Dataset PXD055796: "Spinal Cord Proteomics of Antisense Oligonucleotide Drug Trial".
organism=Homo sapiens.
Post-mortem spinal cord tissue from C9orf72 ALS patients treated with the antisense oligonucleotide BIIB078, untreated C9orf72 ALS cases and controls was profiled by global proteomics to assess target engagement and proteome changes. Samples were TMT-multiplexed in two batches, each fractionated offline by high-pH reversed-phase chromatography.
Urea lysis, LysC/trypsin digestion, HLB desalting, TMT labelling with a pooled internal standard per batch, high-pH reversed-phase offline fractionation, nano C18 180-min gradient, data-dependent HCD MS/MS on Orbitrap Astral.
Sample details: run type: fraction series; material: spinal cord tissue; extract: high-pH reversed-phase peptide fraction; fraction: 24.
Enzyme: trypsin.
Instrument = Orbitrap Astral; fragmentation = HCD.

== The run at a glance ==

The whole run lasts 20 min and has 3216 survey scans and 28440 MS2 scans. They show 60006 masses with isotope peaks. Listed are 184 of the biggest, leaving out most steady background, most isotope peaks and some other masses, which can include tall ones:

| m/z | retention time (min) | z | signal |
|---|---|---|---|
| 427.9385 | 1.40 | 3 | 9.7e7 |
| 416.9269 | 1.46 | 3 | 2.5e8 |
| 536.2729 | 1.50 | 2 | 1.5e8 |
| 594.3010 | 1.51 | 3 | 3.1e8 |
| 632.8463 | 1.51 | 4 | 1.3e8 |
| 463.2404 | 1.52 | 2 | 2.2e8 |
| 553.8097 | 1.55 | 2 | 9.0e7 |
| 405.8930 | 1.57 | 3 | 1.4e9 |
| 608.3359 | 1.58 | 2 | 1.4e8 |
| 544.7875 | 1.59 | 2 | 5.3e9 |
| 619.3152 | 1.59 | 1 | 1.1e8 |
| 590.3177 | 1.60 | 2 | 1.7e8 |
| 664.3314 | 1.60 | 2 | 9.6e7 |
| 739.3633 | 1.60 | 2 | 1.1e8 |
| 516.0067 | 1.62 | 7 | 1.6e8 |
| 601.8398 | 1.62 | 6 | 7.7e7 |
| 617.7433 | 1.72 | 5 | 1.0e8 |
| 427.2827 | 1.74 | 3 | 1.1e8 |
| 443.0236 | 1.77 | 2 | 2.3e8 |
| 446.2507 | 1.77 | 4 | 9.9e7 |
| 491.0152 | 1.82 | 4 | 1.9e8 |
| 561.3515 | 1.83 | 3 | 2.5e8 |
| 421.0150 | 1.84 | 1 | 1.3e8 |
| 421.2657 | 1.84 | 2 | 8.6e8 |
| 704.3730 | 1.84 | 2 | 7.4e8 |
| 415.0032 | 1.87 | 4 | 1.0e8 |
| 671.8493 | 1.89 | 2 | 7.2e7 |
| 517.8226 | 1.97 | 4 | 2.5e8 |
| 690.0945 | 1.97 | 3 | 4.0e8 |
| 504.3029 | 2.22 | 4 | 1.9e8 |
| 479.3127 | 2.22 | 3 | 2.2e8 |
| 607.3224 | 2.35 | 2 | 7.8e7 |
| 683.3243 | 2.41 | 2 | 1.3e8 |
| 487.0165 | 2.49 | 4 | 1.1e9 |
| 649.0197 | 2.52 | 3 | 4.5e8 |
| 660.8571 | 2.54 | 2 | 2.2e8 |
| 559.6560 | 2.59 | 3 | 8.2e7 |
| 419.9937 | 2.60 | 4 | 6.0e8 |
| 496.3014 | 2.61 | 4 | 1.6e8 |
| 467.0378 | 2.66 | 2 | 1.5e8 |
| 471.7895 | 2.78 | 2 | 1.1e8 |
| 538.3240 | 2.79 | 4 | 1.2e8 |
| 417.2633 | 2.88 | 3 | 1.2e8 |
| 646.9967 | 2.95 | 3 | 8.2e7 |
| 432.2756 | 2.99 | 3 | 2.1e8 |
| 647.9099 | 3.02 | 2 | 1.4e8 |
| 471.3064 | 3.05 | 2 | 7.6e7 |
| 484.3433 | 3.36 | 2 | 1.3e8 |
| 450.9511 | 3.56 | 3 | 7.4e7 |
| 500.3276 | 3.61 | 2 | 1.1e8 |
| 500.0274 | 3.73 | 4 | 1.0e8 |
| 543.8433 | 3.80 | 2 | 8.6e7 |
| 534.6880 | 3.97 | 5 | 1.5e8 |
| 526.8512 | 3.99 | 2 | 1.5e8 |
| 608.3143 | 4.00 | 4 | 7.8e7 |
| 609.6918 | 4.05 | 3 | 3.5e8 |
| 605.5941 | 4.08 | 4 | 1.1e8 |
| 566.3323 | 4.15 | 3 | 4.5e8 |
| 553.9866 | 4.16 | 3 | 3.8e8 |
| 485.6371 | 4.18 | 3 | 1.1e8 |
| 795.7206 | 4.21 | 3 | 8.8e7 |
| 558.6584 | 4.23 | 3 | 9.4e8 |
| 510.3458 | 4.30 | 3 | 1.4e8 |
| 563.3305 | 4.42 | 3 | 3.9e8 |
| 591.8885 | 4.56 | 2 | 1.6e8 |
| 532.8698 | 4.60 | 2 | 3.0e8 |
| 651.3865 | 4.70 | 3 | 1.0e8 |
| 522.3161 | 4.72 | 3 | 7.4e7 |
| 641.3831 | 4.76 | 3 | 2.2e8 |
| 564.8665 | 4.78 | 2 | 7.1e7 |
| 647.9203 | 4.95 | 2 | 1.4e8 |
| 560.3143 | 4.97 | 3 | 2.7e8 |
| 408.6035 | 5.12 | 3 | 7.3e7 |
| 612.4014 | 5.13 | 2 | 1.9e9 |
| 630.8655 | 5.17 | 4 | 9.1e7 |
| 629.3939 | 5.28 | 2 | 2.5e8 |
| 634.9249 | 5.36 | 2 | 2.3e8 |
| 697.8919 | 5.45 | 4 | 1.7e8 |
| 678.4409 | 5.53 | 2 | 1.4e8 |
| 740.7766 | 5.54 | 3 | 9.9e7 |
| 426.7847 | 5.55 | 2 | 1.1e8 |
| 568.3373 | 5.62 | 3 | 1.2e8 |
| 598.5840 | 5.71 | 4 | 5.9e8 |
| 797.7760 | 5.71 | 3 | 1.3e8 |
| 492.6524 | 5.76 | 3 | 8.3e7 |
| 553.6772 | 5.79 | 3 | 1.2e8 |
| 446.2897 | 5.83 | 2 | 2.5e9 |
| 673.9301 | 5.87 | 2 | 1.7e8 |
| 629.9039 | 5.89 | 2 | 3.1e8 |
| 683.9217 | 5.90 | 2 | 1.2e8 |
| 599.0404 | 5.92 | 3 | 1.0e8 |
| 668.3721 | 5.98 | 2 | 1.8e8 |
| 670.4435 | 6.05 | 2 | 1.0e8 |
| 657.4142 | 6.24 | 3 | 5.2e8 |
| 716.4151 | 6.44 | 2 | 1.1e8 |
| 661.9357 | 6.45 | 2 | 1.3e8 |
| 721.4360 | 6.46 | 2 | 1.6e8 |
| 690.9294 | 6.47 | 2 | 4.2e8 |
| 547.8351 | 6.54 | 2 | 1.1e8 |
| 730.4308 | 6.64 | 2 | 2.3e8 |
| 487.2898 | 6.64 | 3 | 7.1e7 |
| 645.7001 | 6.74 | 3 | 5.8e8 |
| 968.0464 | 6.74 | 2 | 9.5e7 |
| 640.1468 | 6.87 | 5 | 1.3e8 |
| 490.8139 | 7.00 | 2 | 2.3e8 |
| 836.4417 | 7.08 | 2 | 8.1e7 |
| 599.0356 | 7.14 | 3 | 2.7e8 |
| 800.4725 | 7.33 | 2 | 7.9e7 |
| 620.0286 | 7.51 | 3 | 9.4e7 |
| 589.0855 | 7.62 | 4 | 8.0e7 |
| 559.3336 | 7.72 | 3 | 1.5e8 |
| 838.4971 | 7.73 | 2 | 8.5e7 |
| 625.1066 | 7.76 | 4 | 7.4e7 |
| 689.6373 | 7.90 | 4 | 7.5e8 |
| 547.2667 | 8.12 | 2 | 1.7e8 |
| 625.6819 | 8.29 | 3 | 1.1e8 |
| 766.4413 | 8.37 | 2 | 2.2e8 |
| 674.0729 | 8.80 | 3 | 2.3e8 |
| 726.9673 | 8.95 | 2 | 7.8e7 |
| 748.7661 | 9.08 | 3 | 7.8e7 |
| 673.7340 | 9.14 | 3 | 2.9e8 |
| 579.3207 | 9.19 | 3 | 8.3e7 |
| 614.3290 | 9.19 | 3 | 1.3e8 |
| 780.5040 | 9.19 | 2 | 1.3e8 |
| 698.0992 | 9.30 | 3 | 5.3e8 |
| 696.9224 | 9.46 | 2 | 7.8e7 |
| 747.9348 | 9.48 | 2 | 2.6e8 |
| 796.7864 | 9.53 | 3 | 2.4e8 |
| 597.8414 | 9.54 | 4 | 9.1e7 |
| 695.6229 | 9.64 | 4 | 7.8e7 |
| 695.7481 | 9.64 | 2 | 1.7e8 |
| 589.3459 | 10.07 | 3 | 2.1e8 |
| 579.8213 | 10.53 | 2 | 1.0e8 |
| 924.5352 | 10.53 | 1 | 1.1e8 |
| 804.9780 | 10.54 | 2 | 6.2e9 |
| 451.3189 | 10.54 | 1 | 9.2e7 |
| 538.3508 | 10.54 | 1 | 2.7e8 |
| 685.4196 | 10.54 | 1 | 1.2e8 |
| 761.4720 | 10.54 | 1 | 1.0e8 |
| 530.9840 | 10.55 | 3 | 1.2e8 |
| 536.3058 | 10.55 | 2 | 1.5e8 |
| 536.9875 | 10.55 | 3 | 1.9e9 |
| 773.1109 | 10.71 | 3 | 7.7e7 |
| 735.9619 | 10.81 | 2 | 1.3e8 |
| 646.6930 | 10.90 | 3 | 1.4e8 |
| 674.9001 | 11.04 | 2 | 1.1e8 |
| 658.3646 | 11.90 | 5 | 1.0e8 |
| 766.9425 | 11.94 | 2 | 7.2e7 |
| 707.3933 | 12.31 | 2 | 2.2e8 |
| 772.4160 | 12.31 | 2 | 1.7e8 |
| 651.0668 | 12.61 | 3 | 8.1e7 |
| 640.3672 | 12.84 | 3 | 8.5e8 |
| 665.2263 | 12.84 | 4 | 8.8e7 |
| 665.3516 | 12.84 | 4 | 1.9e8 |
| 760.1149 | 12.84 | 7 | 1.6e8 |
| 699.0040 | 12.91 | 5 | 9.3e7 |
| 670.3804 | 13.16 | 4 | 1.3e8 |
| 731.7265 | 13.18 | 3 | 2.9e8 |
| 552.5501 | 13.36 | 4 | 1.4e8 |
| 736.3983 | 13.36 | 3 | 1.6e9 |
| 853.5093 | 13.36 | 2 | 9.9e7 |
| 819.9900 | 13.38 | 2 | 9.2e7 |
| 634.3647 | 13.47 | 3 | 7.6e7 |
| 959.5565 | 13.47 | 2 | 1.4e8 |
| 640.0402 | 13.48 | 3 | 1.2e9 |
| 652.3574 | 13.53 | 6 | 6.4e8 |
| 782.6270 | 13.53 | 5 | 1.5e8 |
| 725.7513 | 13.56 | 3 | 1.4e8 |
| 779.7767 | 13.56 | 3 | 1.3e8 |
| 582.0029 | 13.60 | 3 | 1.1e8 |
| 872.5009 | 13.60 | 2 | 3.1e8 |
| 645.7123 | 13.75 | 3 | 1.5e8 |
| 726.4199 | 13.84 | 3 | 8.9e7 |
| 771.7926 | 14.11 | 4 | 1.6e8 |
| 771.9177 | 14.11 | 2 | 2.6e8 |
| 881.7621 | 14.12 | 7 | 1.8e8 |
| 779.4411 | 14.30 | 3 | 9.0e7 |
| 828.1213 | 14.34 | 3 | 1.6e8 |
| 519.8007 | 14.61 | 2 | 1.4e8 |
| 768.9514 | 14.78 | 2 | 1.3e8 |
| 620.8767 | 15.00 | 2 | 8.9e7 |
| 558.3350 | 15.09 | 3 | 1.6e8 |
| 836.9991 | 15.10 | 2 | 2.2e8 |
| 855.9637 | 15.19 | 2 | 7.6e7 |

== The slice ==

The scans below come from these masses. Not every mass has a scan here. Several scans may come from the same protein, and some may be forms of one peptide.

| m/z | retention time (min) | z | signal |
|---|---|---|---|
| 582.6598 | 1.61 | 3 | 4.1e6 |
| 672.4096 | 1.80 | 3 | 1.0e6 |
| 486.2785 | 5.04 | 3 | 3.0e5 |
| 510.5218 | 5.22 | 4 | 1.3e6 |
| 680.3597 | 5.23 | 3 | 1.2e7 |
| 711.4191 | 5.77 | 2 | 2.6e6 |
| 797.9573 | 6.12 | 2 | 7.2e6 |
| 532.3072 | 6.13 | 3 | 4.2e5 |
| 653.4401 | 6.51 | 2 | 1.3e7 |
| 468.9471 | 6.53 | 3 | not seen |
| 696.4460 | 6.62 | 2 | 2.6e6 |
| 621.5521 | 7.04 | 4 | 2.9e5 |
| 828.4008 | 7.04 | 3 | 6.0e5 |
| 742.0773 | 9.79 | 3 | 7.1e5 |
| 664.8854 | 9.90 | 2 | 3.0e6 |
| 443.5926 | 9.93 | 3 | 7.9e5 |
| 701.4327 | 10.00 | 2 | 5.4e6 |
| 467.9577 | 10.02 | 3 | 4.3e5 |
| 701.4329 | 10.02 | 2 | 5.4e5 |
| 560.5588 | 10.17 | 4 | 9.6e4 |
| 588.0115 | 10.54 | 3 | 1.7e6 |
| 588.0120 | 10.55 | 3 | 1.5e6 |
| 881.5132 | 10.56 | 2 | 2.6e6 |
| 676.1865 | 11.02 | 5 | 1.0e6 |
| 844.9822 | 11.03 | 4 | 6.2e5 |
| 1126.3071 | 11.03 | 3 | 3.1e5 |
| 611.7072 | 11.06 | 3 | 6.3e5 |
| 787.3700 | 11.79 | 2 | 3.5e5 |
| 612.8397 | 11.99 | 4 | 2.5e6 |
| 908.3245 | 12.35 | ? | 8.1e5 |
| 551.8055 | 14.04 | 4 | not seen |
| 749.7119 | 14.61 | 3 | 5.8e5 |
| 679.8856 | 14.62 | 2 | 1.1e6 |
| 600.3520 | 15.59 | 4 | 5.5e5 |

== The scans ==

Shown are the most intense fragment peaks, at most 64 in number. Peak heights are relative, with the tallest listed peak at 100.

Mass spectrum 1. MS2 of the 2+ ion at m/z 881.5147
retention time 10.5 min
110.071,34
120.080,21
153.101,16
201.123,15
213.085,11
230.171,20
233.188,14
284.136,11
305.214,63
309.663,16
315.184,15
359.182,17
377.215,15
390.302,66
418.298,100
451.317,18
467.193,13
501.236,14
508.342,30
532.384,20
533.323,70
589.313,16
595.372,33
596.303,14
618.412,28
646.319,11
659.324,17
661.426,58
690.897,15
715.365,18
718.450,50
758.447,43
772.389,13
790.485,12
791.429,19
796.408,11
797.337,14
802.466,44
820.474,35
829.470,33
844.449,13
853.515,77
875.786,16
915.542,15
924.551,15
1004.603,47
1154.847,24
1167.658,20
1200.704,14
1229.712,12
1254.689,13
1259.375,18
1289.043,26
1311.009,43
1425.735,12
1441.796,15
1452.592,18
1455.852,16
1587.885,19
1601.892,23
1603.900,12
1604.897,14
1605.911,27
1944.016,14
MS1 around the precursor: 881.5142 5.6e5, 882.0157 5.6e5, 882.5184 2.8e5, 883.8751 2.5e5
Fragment assignments: {"y1 +K[TMTpro]": 451.317, "y2 +G": 508.342, "y3 +S": 595.372, "y4 +Y": 758.447, "y5 +A": 829.470, "y9": 1229.712, "b1 +[TMTpro]-L": 418.298, "b2 +D": 533.323, "b5 +LSS": 820.474, "b7 +LA": 1004.603, "b8 +Y": 1167.658, "b9 +S": 1254.689, "y6-H2O": 924.551, "b5-H2O": 802.466, "b6-H2O": 915.542, "a1": 390.302, "a3": 618.412, "whole tag": 305.214}
Matches:
* [TMTpro]-LDLSSLAYSGK[TMTpro], very high

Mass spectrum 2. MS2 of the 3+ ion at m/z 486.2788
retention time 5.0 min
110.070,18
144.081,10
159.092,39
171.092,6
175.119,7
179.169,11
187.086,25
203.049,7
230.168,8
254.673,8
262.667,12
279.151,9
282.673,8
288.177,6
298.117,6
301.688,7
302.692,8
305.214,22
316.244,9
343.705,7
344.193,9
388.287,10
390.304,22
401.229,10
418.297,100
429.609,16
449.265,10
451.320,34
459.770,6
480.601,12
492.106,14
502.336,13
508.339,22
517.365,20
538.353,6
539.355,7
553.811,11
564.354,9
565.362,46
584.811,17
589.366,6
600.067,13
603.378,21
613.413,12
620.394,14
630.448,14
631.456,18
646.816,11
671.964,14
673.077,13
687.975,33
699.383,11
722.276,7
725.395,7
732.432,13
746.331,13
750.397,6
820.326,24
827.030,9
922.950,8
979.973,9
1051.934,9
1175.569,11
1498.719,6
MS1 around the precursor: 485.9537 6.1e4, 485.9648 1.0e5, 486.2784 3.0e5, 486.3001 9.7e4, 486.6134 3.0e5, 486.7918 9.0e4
Fragment assignments: {"y1 +K[TMTpro]": 451.320, "y2 +G": 508.339, "y2++": 254.673, "y3 +G": 565.362, "y4 +C[Carbamidomethyl]": 725.395, "b1 +[TMTpro]-I": 418.297, "b3 +WQ": 732.432, "a1": 390.304, "prec-NH3+++": 480.601, "imm(W)": 159.092, "whole tag": 305.214}
Matches:
* [TMTpro]-IWQC[Carbamidomethyl]GGK[TMTpro], high

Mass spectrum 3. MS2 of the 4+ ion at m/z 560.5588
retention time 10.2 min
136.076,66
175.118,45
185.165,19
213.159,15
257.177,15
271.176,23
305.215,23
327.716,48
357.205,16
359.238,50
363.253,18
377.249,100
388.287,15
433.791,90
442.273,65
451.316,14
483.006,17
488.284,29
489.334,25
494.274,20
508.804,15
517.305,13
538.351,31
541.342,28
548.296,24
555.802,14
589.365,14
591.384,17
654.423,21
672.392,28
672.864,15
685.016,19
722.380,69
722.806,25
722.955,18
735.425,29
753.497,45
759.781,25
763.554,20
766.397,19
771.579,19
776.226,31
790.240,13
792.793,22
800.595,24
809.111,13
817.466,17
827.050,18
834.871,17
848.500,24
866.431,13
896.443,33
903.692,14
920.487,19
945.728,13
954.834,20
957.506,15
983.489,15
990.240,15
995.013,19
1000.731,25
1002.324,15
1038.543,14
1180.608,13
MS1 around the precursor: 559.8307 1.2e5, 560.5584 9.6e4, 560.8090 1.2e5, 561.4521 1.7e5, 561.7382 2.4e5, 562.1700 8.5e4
Fragment assignments: {"y1 +R": 175.118, "y3 +AL": 359.238, "y4 +E": 488.284, "y6 +YA": 722.380, "y8 +SS": 896.443, "b1 +[TMTpro]-H": 442.273, "b2 +V": 541.342, "b2++": 271.176, "b3 +L": 654.423, "b3++": 327.716, "b4 +V": 753.497, "b4++": 377.249, "b5++ +I": 433.791, "b8-H2O++": 589.365, "prec-H2O++++": 555.802, "int VL-CO": 185.165, "int VL": 213.159, "imm(Y)": 136.076, "whole tag": 305.215}
Matches:
* [TMTpro]-HVLVILTDM[Oxidation]SSYAEALR isolated at M+1, very high

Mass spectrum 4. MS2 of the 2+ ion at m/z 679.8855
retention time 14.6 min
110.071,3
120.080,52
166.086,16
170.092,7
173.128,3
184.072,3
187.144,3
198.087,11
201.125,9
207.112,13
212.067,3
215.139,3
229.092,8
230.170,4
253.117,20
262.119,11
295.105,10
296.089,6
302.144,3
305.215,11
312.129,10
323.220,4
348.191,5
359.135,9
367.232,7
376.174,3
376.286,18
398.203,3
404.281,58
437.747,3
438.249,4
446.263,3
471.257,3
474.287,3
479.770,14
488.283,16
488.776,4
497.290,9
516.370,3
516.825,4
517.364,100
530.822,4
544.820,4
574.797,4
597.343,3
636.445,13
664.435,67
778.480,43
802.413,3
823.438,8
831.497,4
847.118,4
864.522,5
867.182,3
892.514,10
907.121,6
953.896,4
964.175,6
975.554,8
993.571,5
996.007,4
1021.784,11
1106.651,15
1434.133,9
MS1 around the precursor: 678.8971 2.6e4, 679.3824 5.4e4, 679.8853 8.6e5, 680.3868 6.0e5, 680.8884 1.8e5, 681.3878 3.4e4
Fragment assignments: {"y1 +F": 166.086, "y2 +S": 253.117, "b1 +[TMTpro]-V": 404.281, "b2 +L": 517.364, "b3 +F": 664.435, "b4 +N": 778.480, "b5 +N": 892.514, "b6 +T": 993.571, "b7 +L": 1106.651, "y3-H2O": 348.191, "b6-H2O": 975.554, "a1": 376.286, "a3": 636.445, "a5": 864.522, "int LS-CO": 173.128, "int TL-CO": 187.144, "int LS": 201.125, "int TL": 215.139, "int NN": 229.092, "int FN": 262.119, "imm(F)": 120.080, "whole tag": 305.215}
Matches:
* [TMTpro]-VLFNNTLSF, very high

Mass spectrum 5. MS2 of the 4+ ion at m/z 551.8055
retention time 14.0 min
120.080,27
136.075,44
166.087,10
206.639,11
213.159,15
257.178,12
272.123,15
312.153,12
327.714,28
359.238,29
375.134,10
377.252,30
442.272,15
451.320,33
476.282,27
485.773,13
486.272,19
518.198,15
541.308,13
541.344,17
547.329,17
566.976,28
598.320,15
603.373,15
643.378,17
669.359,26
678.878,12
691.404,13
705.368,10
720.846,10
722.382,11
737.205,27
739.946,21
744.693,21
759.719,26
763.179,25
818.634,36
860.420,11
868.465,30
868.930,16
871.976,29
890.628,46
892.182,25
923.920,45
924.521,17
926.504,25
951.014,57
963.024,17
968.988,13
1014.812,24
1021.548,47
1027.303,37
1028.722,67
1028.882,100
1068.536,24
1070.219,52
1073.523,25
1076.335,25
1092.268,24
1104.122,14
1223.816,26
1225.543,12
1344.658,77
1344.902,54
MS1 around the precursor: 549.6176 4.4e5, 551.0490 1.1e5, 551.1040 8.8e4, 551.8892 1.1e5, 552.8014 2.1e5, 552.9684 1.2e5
Fragment assignments: {"y3 +ALR": 359.238, "y6 +YAE": 722.382, "y11": 1225.543, "b1 +[TMTpro]-H": 442.272, "b2 +V": 541.344, "b3++ +L": 327.714, "b4++ +V": 377.252, "y5-H2O": 541.308, "y6-NH3": 705.368, "y8-H2O": 860.420, "imm(Y)": 136.075}
Matches:
* [TMTpro]-HVLVILTDMS[Dehydrated]SYAEALR, very low
* [TMTpro]-HVLVILTDMSS[Dehydrated]YAEALR, very low
* [TMTpro]-HVLVILTDMSSYAE[Dehydrated]ALR, very low
Localization is not certain.

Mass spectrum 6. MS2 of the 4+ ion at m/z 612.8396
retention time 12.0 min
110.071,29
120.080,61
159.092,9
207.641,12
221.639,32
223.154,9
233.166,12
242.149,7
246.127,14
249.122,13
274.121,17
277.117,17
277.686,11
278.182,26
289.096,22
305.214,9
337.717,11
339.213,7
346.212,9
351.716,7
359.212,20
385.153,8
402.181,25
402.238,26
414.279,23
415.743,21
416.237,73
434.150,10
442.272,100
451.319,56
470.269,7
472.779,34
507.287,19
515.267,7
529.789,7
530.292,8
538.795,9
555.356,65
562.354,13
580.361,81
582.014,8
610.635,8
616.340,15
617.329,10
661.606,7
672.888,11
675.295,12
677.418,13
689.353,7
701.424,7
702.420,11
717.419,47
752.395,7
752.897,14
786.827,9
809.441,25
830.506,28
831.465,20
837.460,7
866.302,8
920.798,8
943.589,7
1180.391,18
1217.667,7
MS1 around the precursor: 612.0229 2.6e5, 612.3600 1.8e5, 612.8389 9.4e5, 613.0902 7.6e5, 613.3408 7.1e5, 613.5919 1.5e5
Fragment assignments: {"y1 +K[TMTpro]": 451.319, "y2 +E": 580.361, "y3 +H": 717.419, "y3++": 359.212, "y4 +L": 830.506, "y5 +I": 943.589, "y7++ +C[Carbamidomethyl]Q": 616.340, "y8++ +I": 672.888, "y9++ +C[Carbamidomethyl]": 752.897, "y10++ +L": 809.441, "b1 +[TMTpro]-H": 442.272, "b1++": 221.639, "b2 +L": 555.356, "b2++": 278.182, "b3 +F": 702.420, "b3++": 351.716, "b4 +E": 831.465, "b4++": 416.237, "b5++ +L": 472.779, "b7 +C[Carbamidomethyl]I": 1217.667, "b8++ +C[Carbamidomethyl]": 689.353, "y2-H2O": 562.354, "a1": 414.279, "int QI": 242.149, "int LC[Carbamidomethyl]-CO": 246.127, "int FE-CO": 249.122, "int LC[Carbamidomethyl]": 274.121, "int FE": 277.117, "int C[Carbamidomethyl]Q": 289.096, "int IC[Carbamidomethyl]Q": 402.181, "int C[Carbamidomethyl]IC[Carbamidomethyl]": 434.150, "int IC[Carbamidomethyl]QI": 515.267, "imm(H)": 110.071, "imm(F)": 120.080, "whole tag": 305.214}
Matches:
* [TMTpro]-HLFELC[Carbamidomethyl]IC[Carbamidomethyl]QILHEK[TMTpro], very high

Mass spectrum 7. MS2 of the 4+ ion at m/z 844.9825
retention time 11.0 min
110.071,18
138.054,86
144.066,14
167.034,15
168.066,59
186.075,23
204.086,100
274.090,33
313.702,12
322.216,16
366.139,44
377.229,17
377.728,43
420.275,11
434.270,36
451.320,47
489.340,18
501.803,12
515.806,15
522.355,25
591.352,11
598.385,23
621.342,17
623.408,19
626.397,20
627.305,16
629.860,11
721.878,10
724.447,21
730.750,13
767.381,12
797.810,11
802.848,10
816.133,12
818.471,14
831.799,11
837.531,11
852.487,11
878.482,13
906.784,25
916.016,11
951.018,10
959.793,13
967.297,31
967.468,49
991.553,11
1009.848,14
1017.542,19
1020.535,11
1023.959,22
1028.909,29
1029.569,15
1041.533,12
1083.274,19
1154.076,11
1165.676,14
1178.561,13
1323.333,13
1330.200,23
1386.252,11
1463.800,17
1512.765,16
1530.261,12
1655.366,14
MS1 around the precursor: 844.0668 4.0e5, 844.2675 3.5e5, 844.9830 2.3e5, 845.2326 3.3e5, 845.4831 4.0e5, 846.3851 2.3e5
Fragment assignments: {"y1 +K[TMTpro]": 451.320, "y2 +F": 598.385, "y4 +GY": 818.471, "y6 +PN": 1029.569, "b2 +[TMTpro]-AI": 489.340, "b3 +H": 626.397, "b3++": 313.702, "b4++ +Q": 377.728, "b5++ +L": 434.270, "b6++ +Y": 515.806, "b8++ +LD": 629.860, "b20++": 1463.800, "b8-NH3++": 621.342, "b10-NH3++": 721.878, "b15-H2O++": 1165.676, "imm(H)": 110.071}
Matches:
* [TMTpro]-AIHQLYLDSNK[TMTpro]IETIPNGYFK[TMTpro], very high

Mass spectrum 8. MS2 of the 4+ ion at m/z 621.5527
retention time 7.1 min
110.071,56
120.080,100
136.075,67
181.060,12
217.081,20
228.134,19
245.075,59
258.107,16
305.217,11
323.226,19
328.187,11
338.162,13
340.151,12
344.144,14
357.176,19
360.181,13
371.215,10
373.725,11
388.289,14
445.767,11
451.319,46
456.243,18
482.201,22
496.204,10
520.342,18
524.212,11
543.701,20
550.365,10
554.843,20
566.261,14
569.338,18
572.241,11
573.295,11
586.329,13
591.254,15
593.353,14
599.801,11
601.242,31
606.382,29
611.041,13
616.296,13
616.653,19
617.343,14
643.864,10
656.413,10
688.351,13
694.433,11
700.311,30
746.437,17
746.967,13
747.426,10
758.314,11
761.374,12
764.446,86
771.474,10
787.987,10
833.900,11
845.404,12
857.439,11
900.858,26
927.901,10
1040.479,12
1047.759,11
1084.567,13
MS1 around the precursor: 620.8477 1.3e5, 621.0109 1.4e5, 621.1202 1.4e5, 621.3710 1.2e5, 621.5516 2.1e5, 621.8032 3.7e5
Fragment assignments: {"y1 +K[TMTpro]": 451.319, "y4 +PES": 764.446, "y7++ +DHE": 573.295, "y11++": 761.374, "b2 +DE": 245.075, "b3 +V": 344.144, "b5 +QE": 601.242, "b6 +V": 700.311, "y2-H2O": 520.342, "y4-H2O": 746.437, "y4-NH3": 747.426, "y4-H2O++": 373.725, "y8-H2O++": 599.801, "y12-H2O++": 833.900, "a2": 217.081, "int VQ": 228.134, "int QE": 258.107, "int EVV": 328.187, "int EVQ": 357.176, "int VQEV": 456.243, "imm(H)": 110.071, "imm(F)": 120.080, "imm(Y)": 136.075}
Matches:
* DEVQEVVYFSAADHEPESK[TMTpro], high

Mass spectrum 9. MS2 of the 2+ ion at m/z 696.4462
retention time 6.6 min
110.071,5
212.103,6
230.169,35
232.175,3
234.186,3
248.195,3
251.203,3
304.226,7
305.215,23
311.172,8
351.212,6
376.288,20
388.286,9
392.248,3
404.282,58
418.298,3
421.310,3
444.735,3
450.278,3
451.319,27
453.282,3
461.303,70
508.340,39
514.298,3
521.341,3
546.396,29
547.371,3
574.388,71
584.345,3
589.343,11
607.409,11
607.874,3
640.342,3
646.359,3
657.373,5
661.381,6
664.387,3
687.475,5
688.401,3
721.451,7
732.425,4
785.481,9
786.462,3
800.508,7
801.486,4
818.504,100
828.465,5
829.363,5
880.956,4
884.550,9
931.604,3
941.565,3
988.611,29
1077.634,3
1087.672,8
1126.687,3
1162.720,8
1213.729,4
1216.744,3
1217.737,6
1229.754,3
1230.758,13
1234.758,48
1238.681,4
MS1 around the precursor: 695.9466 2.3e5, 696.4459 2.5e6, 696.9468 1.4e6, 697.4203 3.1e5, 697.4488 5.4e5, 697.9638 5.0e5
Fragment assignments: {"y1 +K[TMTpro]": 451.319, "y2 +G": 508.340, "y3 +V": 607.409, "y4 +N": 721.451, "y5 +P": 818.504, "y7 +GL": 988.611, "b1 +[TMTpro]-V": 404.282, "b2 +G": 461.303, "b3 +L": 574.388, "b5 +PN": 785.481, "b6 +V": 884.550, "b7 +G": 941.565, "a1": 376.288, "a3": 546.396, "int PN": 212.103, "int PNV": 311.172, "whole tag": 305.215}
Matches:
* [TMTpro]-VGLPNVGK[TMTpro], very high

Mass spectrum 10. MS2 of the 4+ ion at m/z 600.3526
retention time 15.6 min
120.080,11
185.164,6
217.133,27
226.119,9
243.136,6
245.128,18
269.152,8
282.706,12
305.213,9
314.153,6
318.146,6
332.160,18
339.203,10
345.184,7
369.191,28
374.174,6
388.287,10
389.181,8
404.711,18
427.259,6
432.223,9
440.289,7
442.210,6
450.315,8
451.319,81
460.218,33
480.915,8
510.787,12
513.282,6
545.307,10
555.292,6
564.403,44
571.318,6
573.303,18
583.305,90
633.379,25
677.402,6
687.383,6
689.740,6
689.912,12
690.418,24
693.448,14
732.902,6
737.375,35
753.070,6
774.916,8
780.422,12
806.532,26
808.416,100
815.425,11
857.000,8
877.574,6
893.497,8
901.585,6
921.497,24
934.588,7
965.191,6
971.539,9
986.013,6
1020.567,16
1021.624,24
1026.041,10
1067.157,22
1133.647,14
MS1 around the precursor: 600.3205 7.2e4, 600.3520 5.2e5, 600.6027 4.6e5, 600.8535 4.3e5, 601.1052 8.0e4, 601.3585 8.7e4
Fragment assignments: {"y1 +K[TMTpro]": 451.319, "y2 +L": 564.403, "y2++": 282.706, "y3 +E": 693.448, "y4 +L": 806.532, "y5 +A": 877.574, "y6 +G": 934.588, "y7 +S": 1021.624, "y9++ +PF": 633.379, "y10++ +I": 689.912, "b2 +[TMTpro]-YD": 583.305, "b4 +PG": 737.375, "b5 +A": 808.416, "b6 +L": 921.497, "b7 +V": 1020.567, "b8 +I": 1133.647, "a1": 440.289, "a5": 780.422, "int PF-CO": 217.133, "int PGA": 226.119, "int LE": 243.136, "int PF": 245.128, "int PFS": 332.160, "int PGAL": 339.203, "int PFSG": 389.181, "int PFSGA": 460.218, "int PFSGAL": 573.303, "imm(F)": 120.080, "whole tag": 305.213}
Matches:
* [TMTpro]-YDPGALVIPFSGALELK[TMTpro], very high

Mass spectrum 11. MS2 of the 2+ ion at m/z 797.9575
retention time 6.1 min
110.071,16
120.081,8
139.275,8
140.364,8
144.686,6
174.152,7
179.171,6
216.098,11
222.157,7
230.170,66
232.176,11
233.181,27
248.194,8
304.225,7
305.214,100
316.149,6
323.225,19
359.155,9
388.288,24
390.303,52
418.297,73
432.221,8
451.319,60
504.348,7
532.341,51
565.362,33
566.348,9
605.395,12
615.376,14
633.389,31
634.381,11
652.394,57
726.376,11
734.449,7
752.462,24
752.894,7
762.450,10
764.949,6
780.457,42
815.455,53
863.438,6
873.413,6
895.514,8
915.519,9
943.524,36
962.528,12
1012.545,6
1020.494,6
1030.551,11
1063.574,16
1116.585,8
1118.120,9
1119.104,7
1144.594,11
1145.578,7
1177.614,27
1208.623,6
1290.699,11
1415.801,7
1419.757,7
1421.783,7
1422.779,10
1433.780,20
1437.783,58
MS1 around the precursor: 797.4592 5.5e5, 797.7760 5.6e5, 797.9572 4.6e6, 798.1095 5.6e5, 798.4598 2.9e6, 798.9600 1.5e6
Fragment assignments: {"y1 +K[TMTpro]": 451.319, "y2 +N": 565.362, "y3 +S": 652.394, "y4 +Y": 815.455, "y5 +F": 962.528, "y6 +T": 1063.574, "y7 +N": 1177.614, "b1 +[TMTpro]-I": 418.297, "b2 +N": 532.341, "b3 +T": 633.389, "b4 +F": 780.457, "b5 +Y": 943.524, "b6 +S": 1030.551, "b7 +N": 1144.594, "y3-H2O": 634.381, "b3-H2O": 615.376, "b4-H2O": 762.450, "b6-H2O": 1012.545, "a1": 390.303, "a2": 504.348, "a3": 605.395, "a4": 752.462, "a5": 915.519, "int NT": 216.098, "imm(F)": 120.081, "whole tag": 305.214}
Matches:
* [TMTpro]-INTFYSNK[TMTpro], very high

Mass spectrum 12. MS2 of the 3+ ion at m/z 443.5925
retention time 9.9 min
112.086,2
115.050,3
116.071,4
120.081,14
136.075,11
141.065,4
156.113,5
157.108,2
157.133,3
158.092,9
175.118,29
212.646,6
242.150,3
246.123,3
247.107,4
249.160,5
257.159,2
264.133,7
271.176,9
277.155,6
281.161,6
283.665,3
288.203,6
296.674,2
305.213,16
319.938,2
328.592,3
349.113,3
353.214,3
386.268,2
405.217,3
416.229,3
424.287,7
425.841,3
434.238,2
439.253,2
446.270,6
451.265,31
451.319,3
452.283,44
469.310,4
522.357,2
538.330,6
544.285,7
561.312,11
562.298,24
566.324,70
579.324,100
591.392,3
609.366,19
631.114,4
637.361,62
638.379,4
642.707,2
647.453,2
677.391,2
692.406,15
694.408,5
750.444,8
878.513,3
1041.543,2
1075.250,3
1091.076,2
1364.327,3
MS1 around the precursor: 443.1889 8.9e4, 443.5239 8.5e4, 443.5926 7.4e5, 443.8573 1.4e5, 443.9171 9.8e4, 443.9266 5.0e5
Fragment assignments: {"y1 +R": 175.118, "y2 +L": 288.203, "y3 +Y": 451.265, "y4 +Q": 579.324, "y5 +L": 692.406, "b1 +[TMTpro]-F": 452.283, "b2 +N": 566.324, "b3 +A": 637.361, "b4 +L": 750.444, "y1-H2O": 157.108, "y1-NH3": 158.092, "y2-NH3": 271.176, "y3-NH3": 434.238, "y4-H2O": 561.312, "y4-NH3": 562.298, "a1": 424.287, "a2": 538.330, "a3": 609.366, "int LQ": 242.150, "int YL-CO": 249.160, "int YL": 277.155, "imm(R-NH3)": 112.086, "imm(F)": 120.081, "imm(Y)": 136.075, "whole tag": 305.213}
Matches:
* [TMTpro]-FNALQYLR, very high

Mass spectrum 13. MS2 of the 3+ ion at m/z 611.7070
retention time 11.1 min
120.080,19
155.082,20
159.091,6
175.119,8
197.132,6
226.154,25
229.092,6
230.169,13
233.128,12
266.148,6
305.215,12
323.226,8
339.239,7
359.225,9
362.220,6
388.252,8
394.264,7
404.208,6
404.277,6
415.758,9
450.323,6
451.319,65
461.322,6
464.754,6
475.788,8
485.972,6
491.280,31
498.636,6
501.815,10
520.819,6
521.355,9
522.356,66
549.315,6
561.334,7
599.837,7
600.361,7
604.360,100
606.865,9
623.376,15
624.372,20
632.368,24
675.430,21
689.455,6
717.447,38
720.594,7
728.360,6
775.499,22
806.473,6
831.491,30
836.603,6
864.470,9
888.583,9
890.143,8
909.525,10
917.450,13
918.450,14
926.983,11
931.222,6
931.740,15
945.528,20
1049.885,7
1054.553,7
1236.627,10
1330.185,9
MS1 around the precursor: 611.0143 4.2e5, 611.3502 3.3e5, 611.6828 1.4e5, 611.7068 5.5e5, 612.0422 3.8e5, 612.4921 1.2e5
Fragment assignments: {"y1 +K[TMTpro]": 451.319, "y2 +A": 522.356, "y5 +GT[Dehydrated]I": 775.499, "y5++": 388.252, "y6 +L": 888.583, "y7++ +N": 501.815, "b2 +[TMTpro]-AD": 491.280, "b3 +L": 604.360, "b4 +I": 717.447, "b5 +N": 831.491, "b6 +N": 945.528, "y9-NH3++": 606.865, "a4": 689.455, "int NN": 229.092, "whole tag": 305.215}
Matches:
* [TMTpro]-ADLINNLGT[Dehydrated]IAK[TMTpro], high

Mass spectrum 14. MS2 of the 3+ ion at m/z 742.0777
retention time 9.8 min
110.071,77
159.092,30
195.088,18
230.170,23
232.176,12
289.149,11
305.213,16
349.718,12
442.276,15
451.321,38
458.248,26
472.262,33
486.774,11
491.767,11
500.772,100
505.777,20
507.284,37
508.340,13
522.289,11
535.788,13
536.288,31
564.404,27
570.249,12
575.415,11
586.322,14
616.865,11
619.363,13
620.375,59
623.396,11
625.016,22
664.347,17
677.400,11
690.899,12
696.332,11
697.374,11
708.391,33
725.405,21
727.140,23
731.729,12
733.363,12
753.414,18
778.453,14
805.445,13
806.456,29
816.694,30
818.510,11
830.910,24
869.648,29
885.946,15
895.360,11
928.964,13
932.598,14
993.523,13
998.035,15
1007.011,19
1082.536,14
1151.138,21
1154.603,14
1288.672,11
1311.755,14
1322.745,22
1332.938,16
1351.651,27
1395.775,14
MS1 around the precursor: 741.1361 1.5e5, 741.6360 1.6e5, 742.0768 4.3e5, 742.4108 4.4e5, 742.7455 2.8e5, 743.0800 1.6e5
Fragment assignments: {"y1 +K[TMTpro]": 451.321, "y2 +L": 564.404, "b2 +[TMTpro]-AM": 507.284, "b3 +L": 620.375, "b4 +W": 806.456, "b5++ +H": 472.262, "b6++ +G": 500.772, "b7++ +A": 536.288, "b10++ +QAG": 664.347, "b13++ +AFD": 830.910, "b6-H2O++": 491.767, "imm(H)": 110.071, "imm(W)": 159.092, "whole tag": 305.213}
Matches:
* [TMTpro]-AMLWHGAQAGAFDLK[TMTpro], very high

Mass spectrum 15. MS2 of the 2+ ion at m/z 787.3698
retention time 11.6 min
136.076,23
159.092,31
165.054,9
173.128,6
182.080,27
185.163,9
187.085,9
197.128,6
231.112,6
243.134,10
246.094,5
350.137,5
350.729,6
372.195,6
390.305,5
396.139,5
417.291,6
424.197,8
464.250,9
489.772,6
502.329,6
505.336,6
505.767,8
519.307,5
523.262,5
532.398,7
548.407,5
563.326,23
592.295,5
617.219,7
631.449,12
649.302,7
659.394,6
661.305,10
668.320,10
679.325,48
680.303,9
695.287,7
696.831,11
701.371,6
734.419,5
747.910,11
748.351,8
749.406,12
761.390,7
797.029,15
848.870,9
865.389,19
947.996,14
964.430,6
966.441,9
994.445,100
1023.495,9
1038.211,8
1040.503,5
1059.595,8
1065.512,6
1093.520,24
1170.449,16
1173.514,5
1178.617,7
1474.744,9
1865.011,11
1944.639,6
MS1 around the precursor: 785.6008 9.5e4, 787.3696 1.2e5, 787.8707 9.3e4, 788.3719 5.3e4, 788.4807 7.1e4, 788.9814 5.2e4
Fragment assignments: {"y1 +Y": 182.080, "b3 +[TMTpro]-DDG": 592.295, "b4 +S": 679.325, "b5 +W": 865.389, "b6 +E": 994.445, "b7 +V": 1093.520, "y3-H2O": 350.137, "y8-H2O": 964.430, "b4-H2O": 661.305, "int IE": 243.134, "imm(Y)": 136.076, "imm(W)": 159.092}
Matches:
* [TMTpro]-DDGSWEVIEGY, very high

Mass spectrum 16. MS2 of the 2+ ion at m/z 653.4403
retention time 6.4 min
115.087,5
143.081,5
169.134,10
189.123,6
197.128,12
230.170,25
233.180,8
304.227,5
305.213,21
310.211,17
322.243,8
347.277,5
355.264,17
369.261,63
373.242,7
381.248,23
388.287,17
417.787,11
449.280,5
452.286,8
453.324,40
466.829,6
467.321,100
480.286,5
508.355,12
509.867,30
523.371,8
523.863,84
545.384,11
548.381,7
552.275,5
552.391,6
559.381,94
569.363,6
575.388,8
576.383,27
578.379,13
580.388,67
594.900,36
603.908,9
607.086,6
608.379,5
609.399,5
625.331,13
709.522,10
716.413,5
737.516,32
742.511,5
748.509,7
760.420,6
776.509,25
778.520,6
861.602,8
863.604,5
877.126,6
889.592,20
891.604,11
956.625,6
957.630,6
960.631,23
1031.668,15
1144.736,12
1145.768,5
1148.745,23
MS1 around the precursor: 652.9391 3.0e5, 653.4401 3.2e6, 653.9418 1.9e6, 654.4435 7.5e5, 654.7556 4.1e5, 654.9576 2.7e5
Fragment assignments: {"y2 +AV": 189.123, "y4 +IA": 373.242, "y6 +PV": 569.363, "b1 +[TMTpro]-K[TMTpro]": 737.516, "b4++ +PVI": 523.863, "b5++ +A": 559.381, "b6++ +A": 594.900, "a1": 709.522, "int PVI": 310.211, "int PVIA": 381.248, "int PVIAA": 452.286, "whole tag": 305.213}
Matches:
* [TMTpro]-K[TMTpro]PVIAAV, high

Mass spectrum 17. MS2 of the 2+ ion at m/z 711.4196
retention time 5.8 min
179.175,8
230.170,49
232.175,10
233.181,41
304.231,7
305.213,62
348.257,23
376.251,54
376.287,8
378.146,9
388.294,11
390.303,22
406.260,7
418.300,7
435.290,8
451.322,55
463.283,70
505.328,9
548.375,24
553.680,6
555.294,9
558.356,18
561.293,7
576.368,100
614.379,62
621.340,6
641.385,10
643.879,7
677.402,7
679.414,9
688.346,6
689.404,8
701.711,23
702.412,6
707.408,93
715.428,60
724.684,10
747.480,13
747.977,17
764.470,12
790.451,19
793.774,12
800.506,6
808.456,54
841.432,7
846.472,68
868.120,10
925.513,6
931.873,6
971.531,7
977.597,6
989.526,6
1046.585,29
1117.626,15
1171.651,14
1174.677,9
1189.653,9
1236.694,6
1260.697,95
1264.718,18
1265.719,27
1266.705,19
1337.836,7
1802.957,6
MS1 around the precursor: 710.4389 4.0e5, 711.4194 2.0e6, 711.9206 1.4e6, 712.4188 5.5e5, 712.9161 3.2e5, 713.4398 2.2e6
Fragment assignments: {"y1 +K[TMTpro]": 451.322, "y2 +Y": 614.379, "y3 +T": 715.428, "y4 +M": 846.472, "y6 +SL": 1046.585, "b1 +[TMTpro]-A": 376.251, "b2 +S": 463.283, "b3 +L": 576.368, "b4 +M": 707.408, "b5 +T": 808.456, "b6 +Y": 971.531, "b3-H2O": 558.356, "b4-H2O": 689.404, "b5-H2O": 790.451, "a1": 348.257, "a2": 435.290, "a3": 548.375, "a4": 679.414, "prec-H2O++": 702.412, "whole tag": 305.213}
Matches:
* [TMTpro]-ASLMTYK[TMTpro], very high

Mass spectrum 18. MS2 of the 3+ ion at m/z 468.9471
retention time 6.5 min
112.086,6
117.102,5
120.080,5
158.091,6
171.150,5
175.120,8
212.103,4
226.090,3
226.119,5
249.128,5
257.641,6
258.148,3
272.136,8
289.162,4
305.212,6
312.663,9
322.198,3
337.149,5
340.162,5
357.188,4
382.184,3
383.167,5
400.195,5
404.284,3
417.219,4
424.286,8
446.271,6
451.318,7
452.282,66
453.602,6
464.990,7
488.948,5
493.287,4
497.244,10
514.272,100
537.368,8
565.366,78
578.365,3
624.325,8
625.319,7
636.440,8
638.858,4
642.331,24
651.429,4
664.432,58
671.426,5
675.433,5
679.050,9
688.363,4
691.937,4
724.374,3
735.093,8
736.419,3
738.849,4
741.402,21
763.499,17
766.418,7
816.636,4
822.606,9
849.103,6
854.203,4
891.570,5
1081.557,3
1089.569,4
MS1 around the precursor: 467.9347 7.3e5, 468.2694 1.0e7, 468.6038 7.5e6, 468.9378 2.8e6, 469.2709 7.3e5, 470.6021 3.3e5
Fragment assignments: {"y1 +R": 175.120, "y2 +N": 289.162, "y3 +Q": 417.219, "y4 +P": 514.272, "y4++": 257.641, "y5 +Q": 642.331, "y6 +V": 741.402, "b1 +[TMTpro]-F": 452.282, "b2 +L": 565.366, "b3 +V": 664.432, "b4 +V": 763.499, "b5 +Q": 891.570, "y1-NH3": 158.091, "y2-NH3": 272.136, "y3-NH3": 400.195, "y4-NH3": 497.244, "y4-NH3++": 249.128, "y6-NH3": 724.374, "a1": 424.286, "a2": 537.368, "a3": 636.440, "int QP": 226.119, "int PQN": 340.162, "imm(R-NH3)": 112.086, "imm(F)": 120.080, "whole tag": 305.212}
Matches:
* [TMTpro]-FLVVQPQNR, very high

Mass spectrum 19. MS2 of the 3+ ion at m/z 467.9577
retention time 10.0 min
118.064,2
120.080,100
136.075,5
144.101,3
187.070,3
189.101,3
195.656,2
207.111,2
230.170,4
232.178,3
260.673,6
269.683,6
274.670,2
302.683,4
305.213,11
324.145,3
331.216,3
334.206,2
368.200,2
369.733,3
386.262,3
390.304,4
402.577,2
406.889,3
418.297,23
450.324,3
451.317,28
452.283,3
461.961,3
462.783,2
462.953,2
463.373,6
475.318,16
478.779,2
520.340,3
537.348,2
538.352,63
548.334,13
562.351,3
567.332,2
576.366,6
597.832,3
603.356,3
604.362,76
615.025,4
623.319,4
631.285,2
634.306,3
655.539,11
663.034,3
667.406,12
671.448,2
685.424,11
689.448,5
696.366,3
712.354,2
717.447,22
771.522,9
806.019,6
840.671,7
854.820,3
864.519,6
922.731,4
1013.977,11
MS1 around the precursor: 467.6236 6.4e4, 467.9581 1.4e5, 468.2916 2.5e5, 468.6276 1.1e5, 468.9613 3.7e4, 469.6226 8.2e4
Fragment assignments: {"y1 +K[TMTpro]": 451.317, "y2 +S": 538.352, "y2++": 269.683, "y3 +F": 685.424, "b1 +[TMTpro]-I": 418.297, "b2 +G": 475.318, "b3 +E": 604.362, "b4 +L": 717.447, "b5 +F": 864.519, "y2-H2O": 520.340, "y2-H2O++": 260.673, "y3-H2O": 667.406, "y3-H2O++": 334.206, "a1": 390.304, "a3": 576.366, "a4": 689.448, "prec-H2O+++": 461.961, "int GE": 187.070, "imm(F)": 120.080, "whole tag": 305.213}
Matches:
* [TMTpro]-IGELFSK[TMTpro], high

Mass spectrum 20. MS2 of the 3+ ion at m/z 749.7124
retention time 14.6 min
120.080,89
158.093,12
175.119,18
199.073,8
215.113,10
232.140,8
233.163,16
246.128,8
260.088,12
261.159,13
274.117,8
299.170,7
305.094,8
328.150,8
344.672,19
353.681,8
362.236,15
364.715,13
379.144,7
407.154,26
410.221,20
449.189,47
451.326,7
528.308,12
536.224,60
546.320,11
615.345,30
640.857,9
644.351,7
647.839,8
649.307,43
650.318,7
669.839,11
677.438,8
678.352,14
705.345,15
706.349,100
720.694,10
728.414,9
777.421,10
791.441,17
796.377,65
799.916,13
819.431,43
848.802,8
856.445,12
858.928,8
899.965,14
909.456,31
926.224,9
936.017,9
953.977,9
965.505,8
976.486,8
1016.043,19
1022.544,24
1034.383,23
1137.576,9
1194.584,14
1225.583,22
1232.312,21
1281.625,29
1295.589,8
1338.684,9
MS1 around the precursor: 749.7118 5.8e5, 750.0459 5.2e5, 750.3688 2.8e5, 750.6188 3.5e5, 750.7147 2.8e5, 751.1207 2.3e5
Fragment assignments: {"y1 +R": 175.119, "y2 +G": 232.140, "y4 +GC[Carbamidomethyl]": 449.189, "y5 +S": 536.224, "y6 +L": 649.307, "y7 +F": 796.377, "y8 +L": 909.456, "y9 +L": 1022.544, "y10 +D": 1137.576, "y11 +G": 1194.584, "y12 +S": 1281.625, "b1 +[TMTpro]-G": 362.236, "b3 +PS": 546.320, "b4 +C[Carbamidomethyl]": 706.349, "b5 +L": 819.431, "b9": 1225.583, "y1-NH3": 158.093, "y2-NH3": 215.113, "b3-H2O": 528.308, "a4": 678.352, "a5": 791.441, "int LF-CO": 233.163, "int SGD": 260.088, "int LF": 261.159, "int FSGD": 407.154, "imm(F)": 120.080}
Matches:
* [TMTpro]-GPSC[Carbamidomethyl]LFSGDLLFLSGC[Carbamidomethyl]GR, very high

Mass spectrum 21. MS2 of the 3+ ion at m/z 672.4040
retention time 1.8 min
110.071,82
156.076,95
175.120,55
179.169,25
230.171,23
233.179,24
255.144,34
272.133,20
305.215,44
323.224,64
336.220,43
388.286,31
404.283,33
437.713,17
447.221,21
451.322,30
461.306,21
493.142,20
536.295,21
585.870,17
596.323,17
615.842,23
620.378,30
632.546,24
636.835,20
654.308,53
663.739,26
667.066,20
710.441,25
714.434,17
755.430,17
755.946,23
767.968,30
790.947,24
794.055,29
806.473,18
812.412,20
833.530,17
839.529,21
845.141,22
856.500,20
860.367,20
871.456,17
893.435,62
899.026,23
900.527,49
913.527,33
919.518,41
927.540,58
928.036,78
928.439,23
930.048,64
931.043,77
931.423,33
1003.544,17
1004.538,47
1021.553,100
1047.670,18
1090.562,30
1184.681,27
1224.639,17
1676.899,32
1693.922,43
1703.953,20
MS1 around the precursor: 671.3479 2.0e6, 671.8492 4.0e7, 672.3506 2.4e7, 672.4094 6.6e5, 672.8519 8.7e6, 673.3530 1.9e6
Fragment assignments: {"y1 +R": 175.120, "y6": 596.323, "y10": 1021.553, "y12++ +GK[TMTpro]": 755.946, "y13++ +T": 806.473, "b1 +[TMTpro]-V": 404.283, "b8++": 710.441, "y10-H2O": 1003.544, "y10-NH3": 1004.538, "imm(H)": 110.071, "whole tag": 305.215}
Matches:
* [TMTpro]-VTGK[TMTpro]PISQGGIHGR, moderate

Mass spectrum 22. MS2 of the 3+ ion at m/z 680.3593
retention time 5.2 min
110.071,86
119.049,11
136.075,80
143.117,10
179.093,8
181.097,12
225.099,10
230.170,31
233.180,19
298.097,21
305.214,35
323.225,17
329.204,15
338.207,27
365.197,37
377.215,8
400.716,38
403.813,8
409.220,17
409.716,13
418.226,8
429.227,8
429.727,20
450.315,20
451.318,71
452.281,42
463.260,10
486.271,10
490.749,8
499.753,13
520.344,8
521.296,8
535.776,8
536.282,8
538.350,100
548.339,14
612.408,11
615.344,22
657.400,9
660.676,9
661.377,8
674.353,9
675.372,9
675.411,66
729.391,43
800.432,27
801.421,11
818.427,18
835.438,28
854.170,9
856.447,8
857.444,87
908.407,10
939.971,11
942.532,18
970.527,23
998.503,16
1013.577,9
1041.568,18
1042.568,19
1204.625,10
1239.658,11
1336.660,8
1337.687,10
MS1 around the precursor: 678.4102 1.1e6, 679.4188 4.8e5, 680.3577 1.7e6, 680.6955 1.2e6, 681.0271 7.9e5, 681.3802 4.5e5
Fragment assignments: {"y1 +K[TMTpro]": 451.318, "y2 +S": 538.350, "y3 +H": 675.411, "y3++": 338.207, "y4 +C[Carbamidomethyl]": 835.438, "y4++": 418.226, "y5 +Y": 998.503, "y5++": 499.753, "b1 +[TMTpro]-F": 452.281, "b2 +Y": 615.344, "b3 +N": 729.391, "b4 +A": 800.432, "b5 +G": 857.444, "b6 +L": 970.527, "b7 +A": 1041.568, "b8 +Y": 1204.625, "y2-H2O": 520.344, "y3-H2O": 657.400, "y3-H2O++": 329.204, "y4-H2O++": 409.220, "y5-H2O++": 490.749, "a6": 942.532, "prec-H2O+++": 674.353, "int HS": 225.099, "int C[Carbamidomethyl]H": 298.097, "imm(H)": 110.071, "imm(Y)": 136.075, "whole tag": 305.214, "b7 M+1": 1042.568}
Matches:
* [TMTpro]-FYNAGLAYC[Carbamidomethyl]HSK[TMTpro], very high

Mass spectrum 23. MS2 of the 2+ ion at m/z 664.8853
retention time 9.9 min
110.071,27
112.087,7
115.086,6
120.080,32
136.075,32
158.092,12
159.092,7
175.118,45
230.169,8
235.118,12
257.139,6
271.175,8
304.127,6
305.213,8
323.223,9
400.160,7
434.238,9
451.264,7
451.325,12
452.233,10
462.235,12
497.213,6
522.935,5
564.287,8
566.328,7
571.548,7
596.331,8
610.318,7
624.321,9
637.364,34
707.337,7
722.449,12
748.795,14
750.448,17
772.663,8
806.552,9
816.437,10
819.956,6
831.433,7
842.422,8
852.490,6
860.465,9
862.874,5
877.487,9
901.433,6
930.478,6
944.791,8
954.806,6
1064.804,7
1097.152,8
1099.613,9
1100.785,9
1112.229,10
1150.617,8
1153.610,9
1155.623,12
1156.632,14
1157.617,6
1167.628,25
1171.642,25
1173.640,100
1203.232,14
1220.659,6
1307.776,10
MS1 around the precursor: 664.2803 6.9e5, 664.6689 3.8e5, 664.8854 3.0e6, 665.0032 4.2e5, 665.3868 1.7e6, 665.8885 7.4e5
The same neutral mass as scan 12, at another charge and at about the same time. Shared peaks include scan 12's b2, b3, b4, y1 and y3.
Fragment assignments: {"y1 +R": 175.118, "y3 +YL": 451.264, "y7": 877.487, "b2 +[TMTpro]-FN": 566.328, "b3 +A": 637.364, "b4 +L": 750.448, "y1-NH3": 158.092, "y2-NH3": 271.175, "y3-NH3": 434.238, "y7-NH3": 860.465, "a4": 722.449, "imm(R-NH3)": 112.087, "imm(F)": 120.080, "imm(Y)": 136.075, "whole tag": 305.213}
Matches:
* [TMTpro]-FNALQYLR, very high

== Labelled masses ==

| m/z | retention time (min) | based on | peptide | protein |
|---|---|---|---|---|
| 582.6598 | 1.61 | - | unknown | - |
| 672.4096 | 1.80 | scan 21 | [TMTpro]-VTGK[TMTpro]PISQGGIHGR (uncertain) | GLUD2 (or a close relative), if the peptide is right |
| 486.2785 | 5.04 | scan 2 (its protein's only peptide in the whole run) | [TMTpro]-IWQC[Carbamidomethyl]GGK[TMTpro] | GALNT7 (rests on one peptide) |
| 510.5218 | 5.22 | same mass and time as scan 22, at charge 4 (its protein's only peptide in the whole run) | [TMTpro]-FYNAGLAYC[Carbamidomethyl]HSK[TMTpro] | RDH11 (rests on one peptide) |
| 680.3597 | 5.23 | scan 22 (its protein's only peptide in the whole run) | [TMTpro]-FYNAGLAYC[Carbamidomethyl]HSK[TMTpro] | RDH11 (rests on one peptide) |
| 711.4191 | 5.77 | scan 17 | [TMTpro]-ASLMTYK[TMTpro] | GLUD2 (or a close relative) |
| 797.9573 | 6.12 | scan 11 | [TMTpro]-INTFYSNK[TMTpro] | HSP90AA1 (or a close relative) |
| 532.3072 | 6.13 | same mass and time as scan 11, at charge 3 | [TMTpro]-INTFYSNK[TMTpro] | HSP90AA1 (or a close relative) |
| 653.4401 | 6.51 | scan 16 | [TMTpro]-K[TMTpro]PVIAAV | ECHS1 (or a close relative) |
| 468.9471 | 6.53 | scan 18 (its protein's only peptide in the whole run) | [TMTpro]-FLVVQPQNR | PHKG1 (rests on one peptide) |
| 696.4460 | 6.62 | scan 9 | [TMTpro]-VGLPNVGK[TMTpro] | OLA1 (or a close relative) |
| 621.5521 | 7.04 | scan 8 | DEVQEVVYFSAADHEPESK[TMTpro] | SCRN1 |
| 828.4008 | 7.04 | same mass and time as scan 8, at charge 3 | DEVQEVVYFSAADHEPESK[TMTpro] | SCRN1 |
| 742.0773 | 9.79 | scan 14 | [TMTpro]-AMLWHGAQAGAFDLK[TMTpro] | ALAD |
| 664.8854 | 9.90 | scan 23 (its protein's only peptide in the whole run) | [TMTpro]-FNALQYLR | LUM (rests on one peptide) |
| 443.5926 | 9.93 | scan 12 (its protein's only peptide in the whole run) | [TMTpro]-FNALQYLR | LUM (rests on one peptide) |
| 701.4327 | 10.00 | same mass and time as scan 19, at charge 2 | [TMTpro]-IGELFSK[TMTpro] | PRKDC |
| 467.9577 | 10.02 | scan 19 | [TMTpro]-IGELFSK[TMTpro] | PRKDC |
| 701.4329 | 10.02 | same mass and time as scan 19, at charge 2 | [TMTpro]-IGELFSK[TMTpro] | PRKDC |
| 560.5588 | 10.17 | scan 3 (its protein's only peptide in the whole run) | [TMTpro]-HVLVILTDM[Oxidation]SSYAEALR isolated at M+1 | ATP6V1B2 (or a close relative) (rests on one peptide) |
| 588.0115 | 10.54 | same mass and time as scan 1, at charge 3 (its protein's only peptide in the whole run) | [TMTpro]-LDLSSLAYSGK[TMTpro] | FXN (rests on one peptide) |
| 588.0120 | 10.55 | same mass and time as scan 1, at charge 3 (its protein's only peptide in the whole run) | [TMTpro]-LDLSSLAYSGK[TMTpro] | FXN (rests on one peptide) |
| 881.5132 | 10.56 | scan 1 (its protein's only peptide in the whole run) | [TMTpro]-LDLSSLAYSGK[TMTpro] | FXN (rests on one peptide) |
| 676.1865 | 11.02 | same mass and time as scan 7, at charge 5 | [TMTpro]-AIHQLYLDSNK[TMTpro]IETIPNGYFK[TMTpro] | PRELP |
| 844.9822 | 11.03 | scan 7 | [TMTpro]-AIHQLYLDSNK[TMTpro]IETIPNGYFK[TMTpro] | PRELP |
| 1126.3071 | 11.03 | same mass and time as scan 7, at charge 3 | [TMTpro]-AIHQLYLDSNK[TMTpro]IETIPNGYFK[TMTpro] | PRELP |
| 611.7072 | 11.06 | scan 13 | [TMTpro]-ADLINNLGT[Dehydrated]IAK[TMTpro] | HSP90AA1 (or a close relative) |
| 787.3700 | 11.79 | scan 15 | [TMTpro]-DDGSWEVIEGY | GLUD2 (or a close relative) |
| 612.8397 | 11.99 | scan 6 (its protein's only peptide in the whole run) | [TMTpro]-HLFELC[Carbamidomethyl]IC[Carbamidomethyl]QILHEK[TMTpro] | ABCC4 (rests on one peptide) |
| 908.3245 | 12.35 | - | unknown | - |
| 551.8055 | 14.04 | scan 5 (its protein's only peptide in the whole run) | [TMTpro]-HVLVILTDMS[Dehydrated]SYAEALR (only a guess) | ATP6V1B2 (or a close relative), if the peptide is right (rests on one peptide) |
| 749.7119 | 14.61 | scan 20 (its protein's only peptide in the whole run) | [TMTpro]-GPSC[Carbamidomethyl]LFSGDLLFLSGC[Carbamidomethyl]GR | PNKD (rests on one peptide) |
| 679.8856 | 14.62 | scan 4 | [TMTpro]-VLFNNTLSF | HNMT |
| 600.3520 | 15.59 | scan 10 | [TMTpro]-YDPGALVIPFSGALELK[TMTpro] | OLA1 |

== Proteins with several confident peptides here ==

- Scans 9 and 10: 2 peptides of Obg-like ATPase 1 (OLA1, Q9NTK5). These scans cover residues 28-35 and 254-270 of its 396 residues. 1 of the peptides could also come from a close relative.
- Scans 11 and 13: 2 peptides of Heat shock protein HSP 90-alpha (HSP90AA1, P07900). These scans cover residues 34-41 and 101-112 of its 732 residues. Each could also come from a close relative.
- Scans 15 and 17: 2 peptides of Glutamate dehydrogenase 2, mitochondrial (GLUD2, P49448). These scans cover residues 125-135 and 165-171 of its 558 residues. Each could also come from a close relative. Scan 21 may belong here too.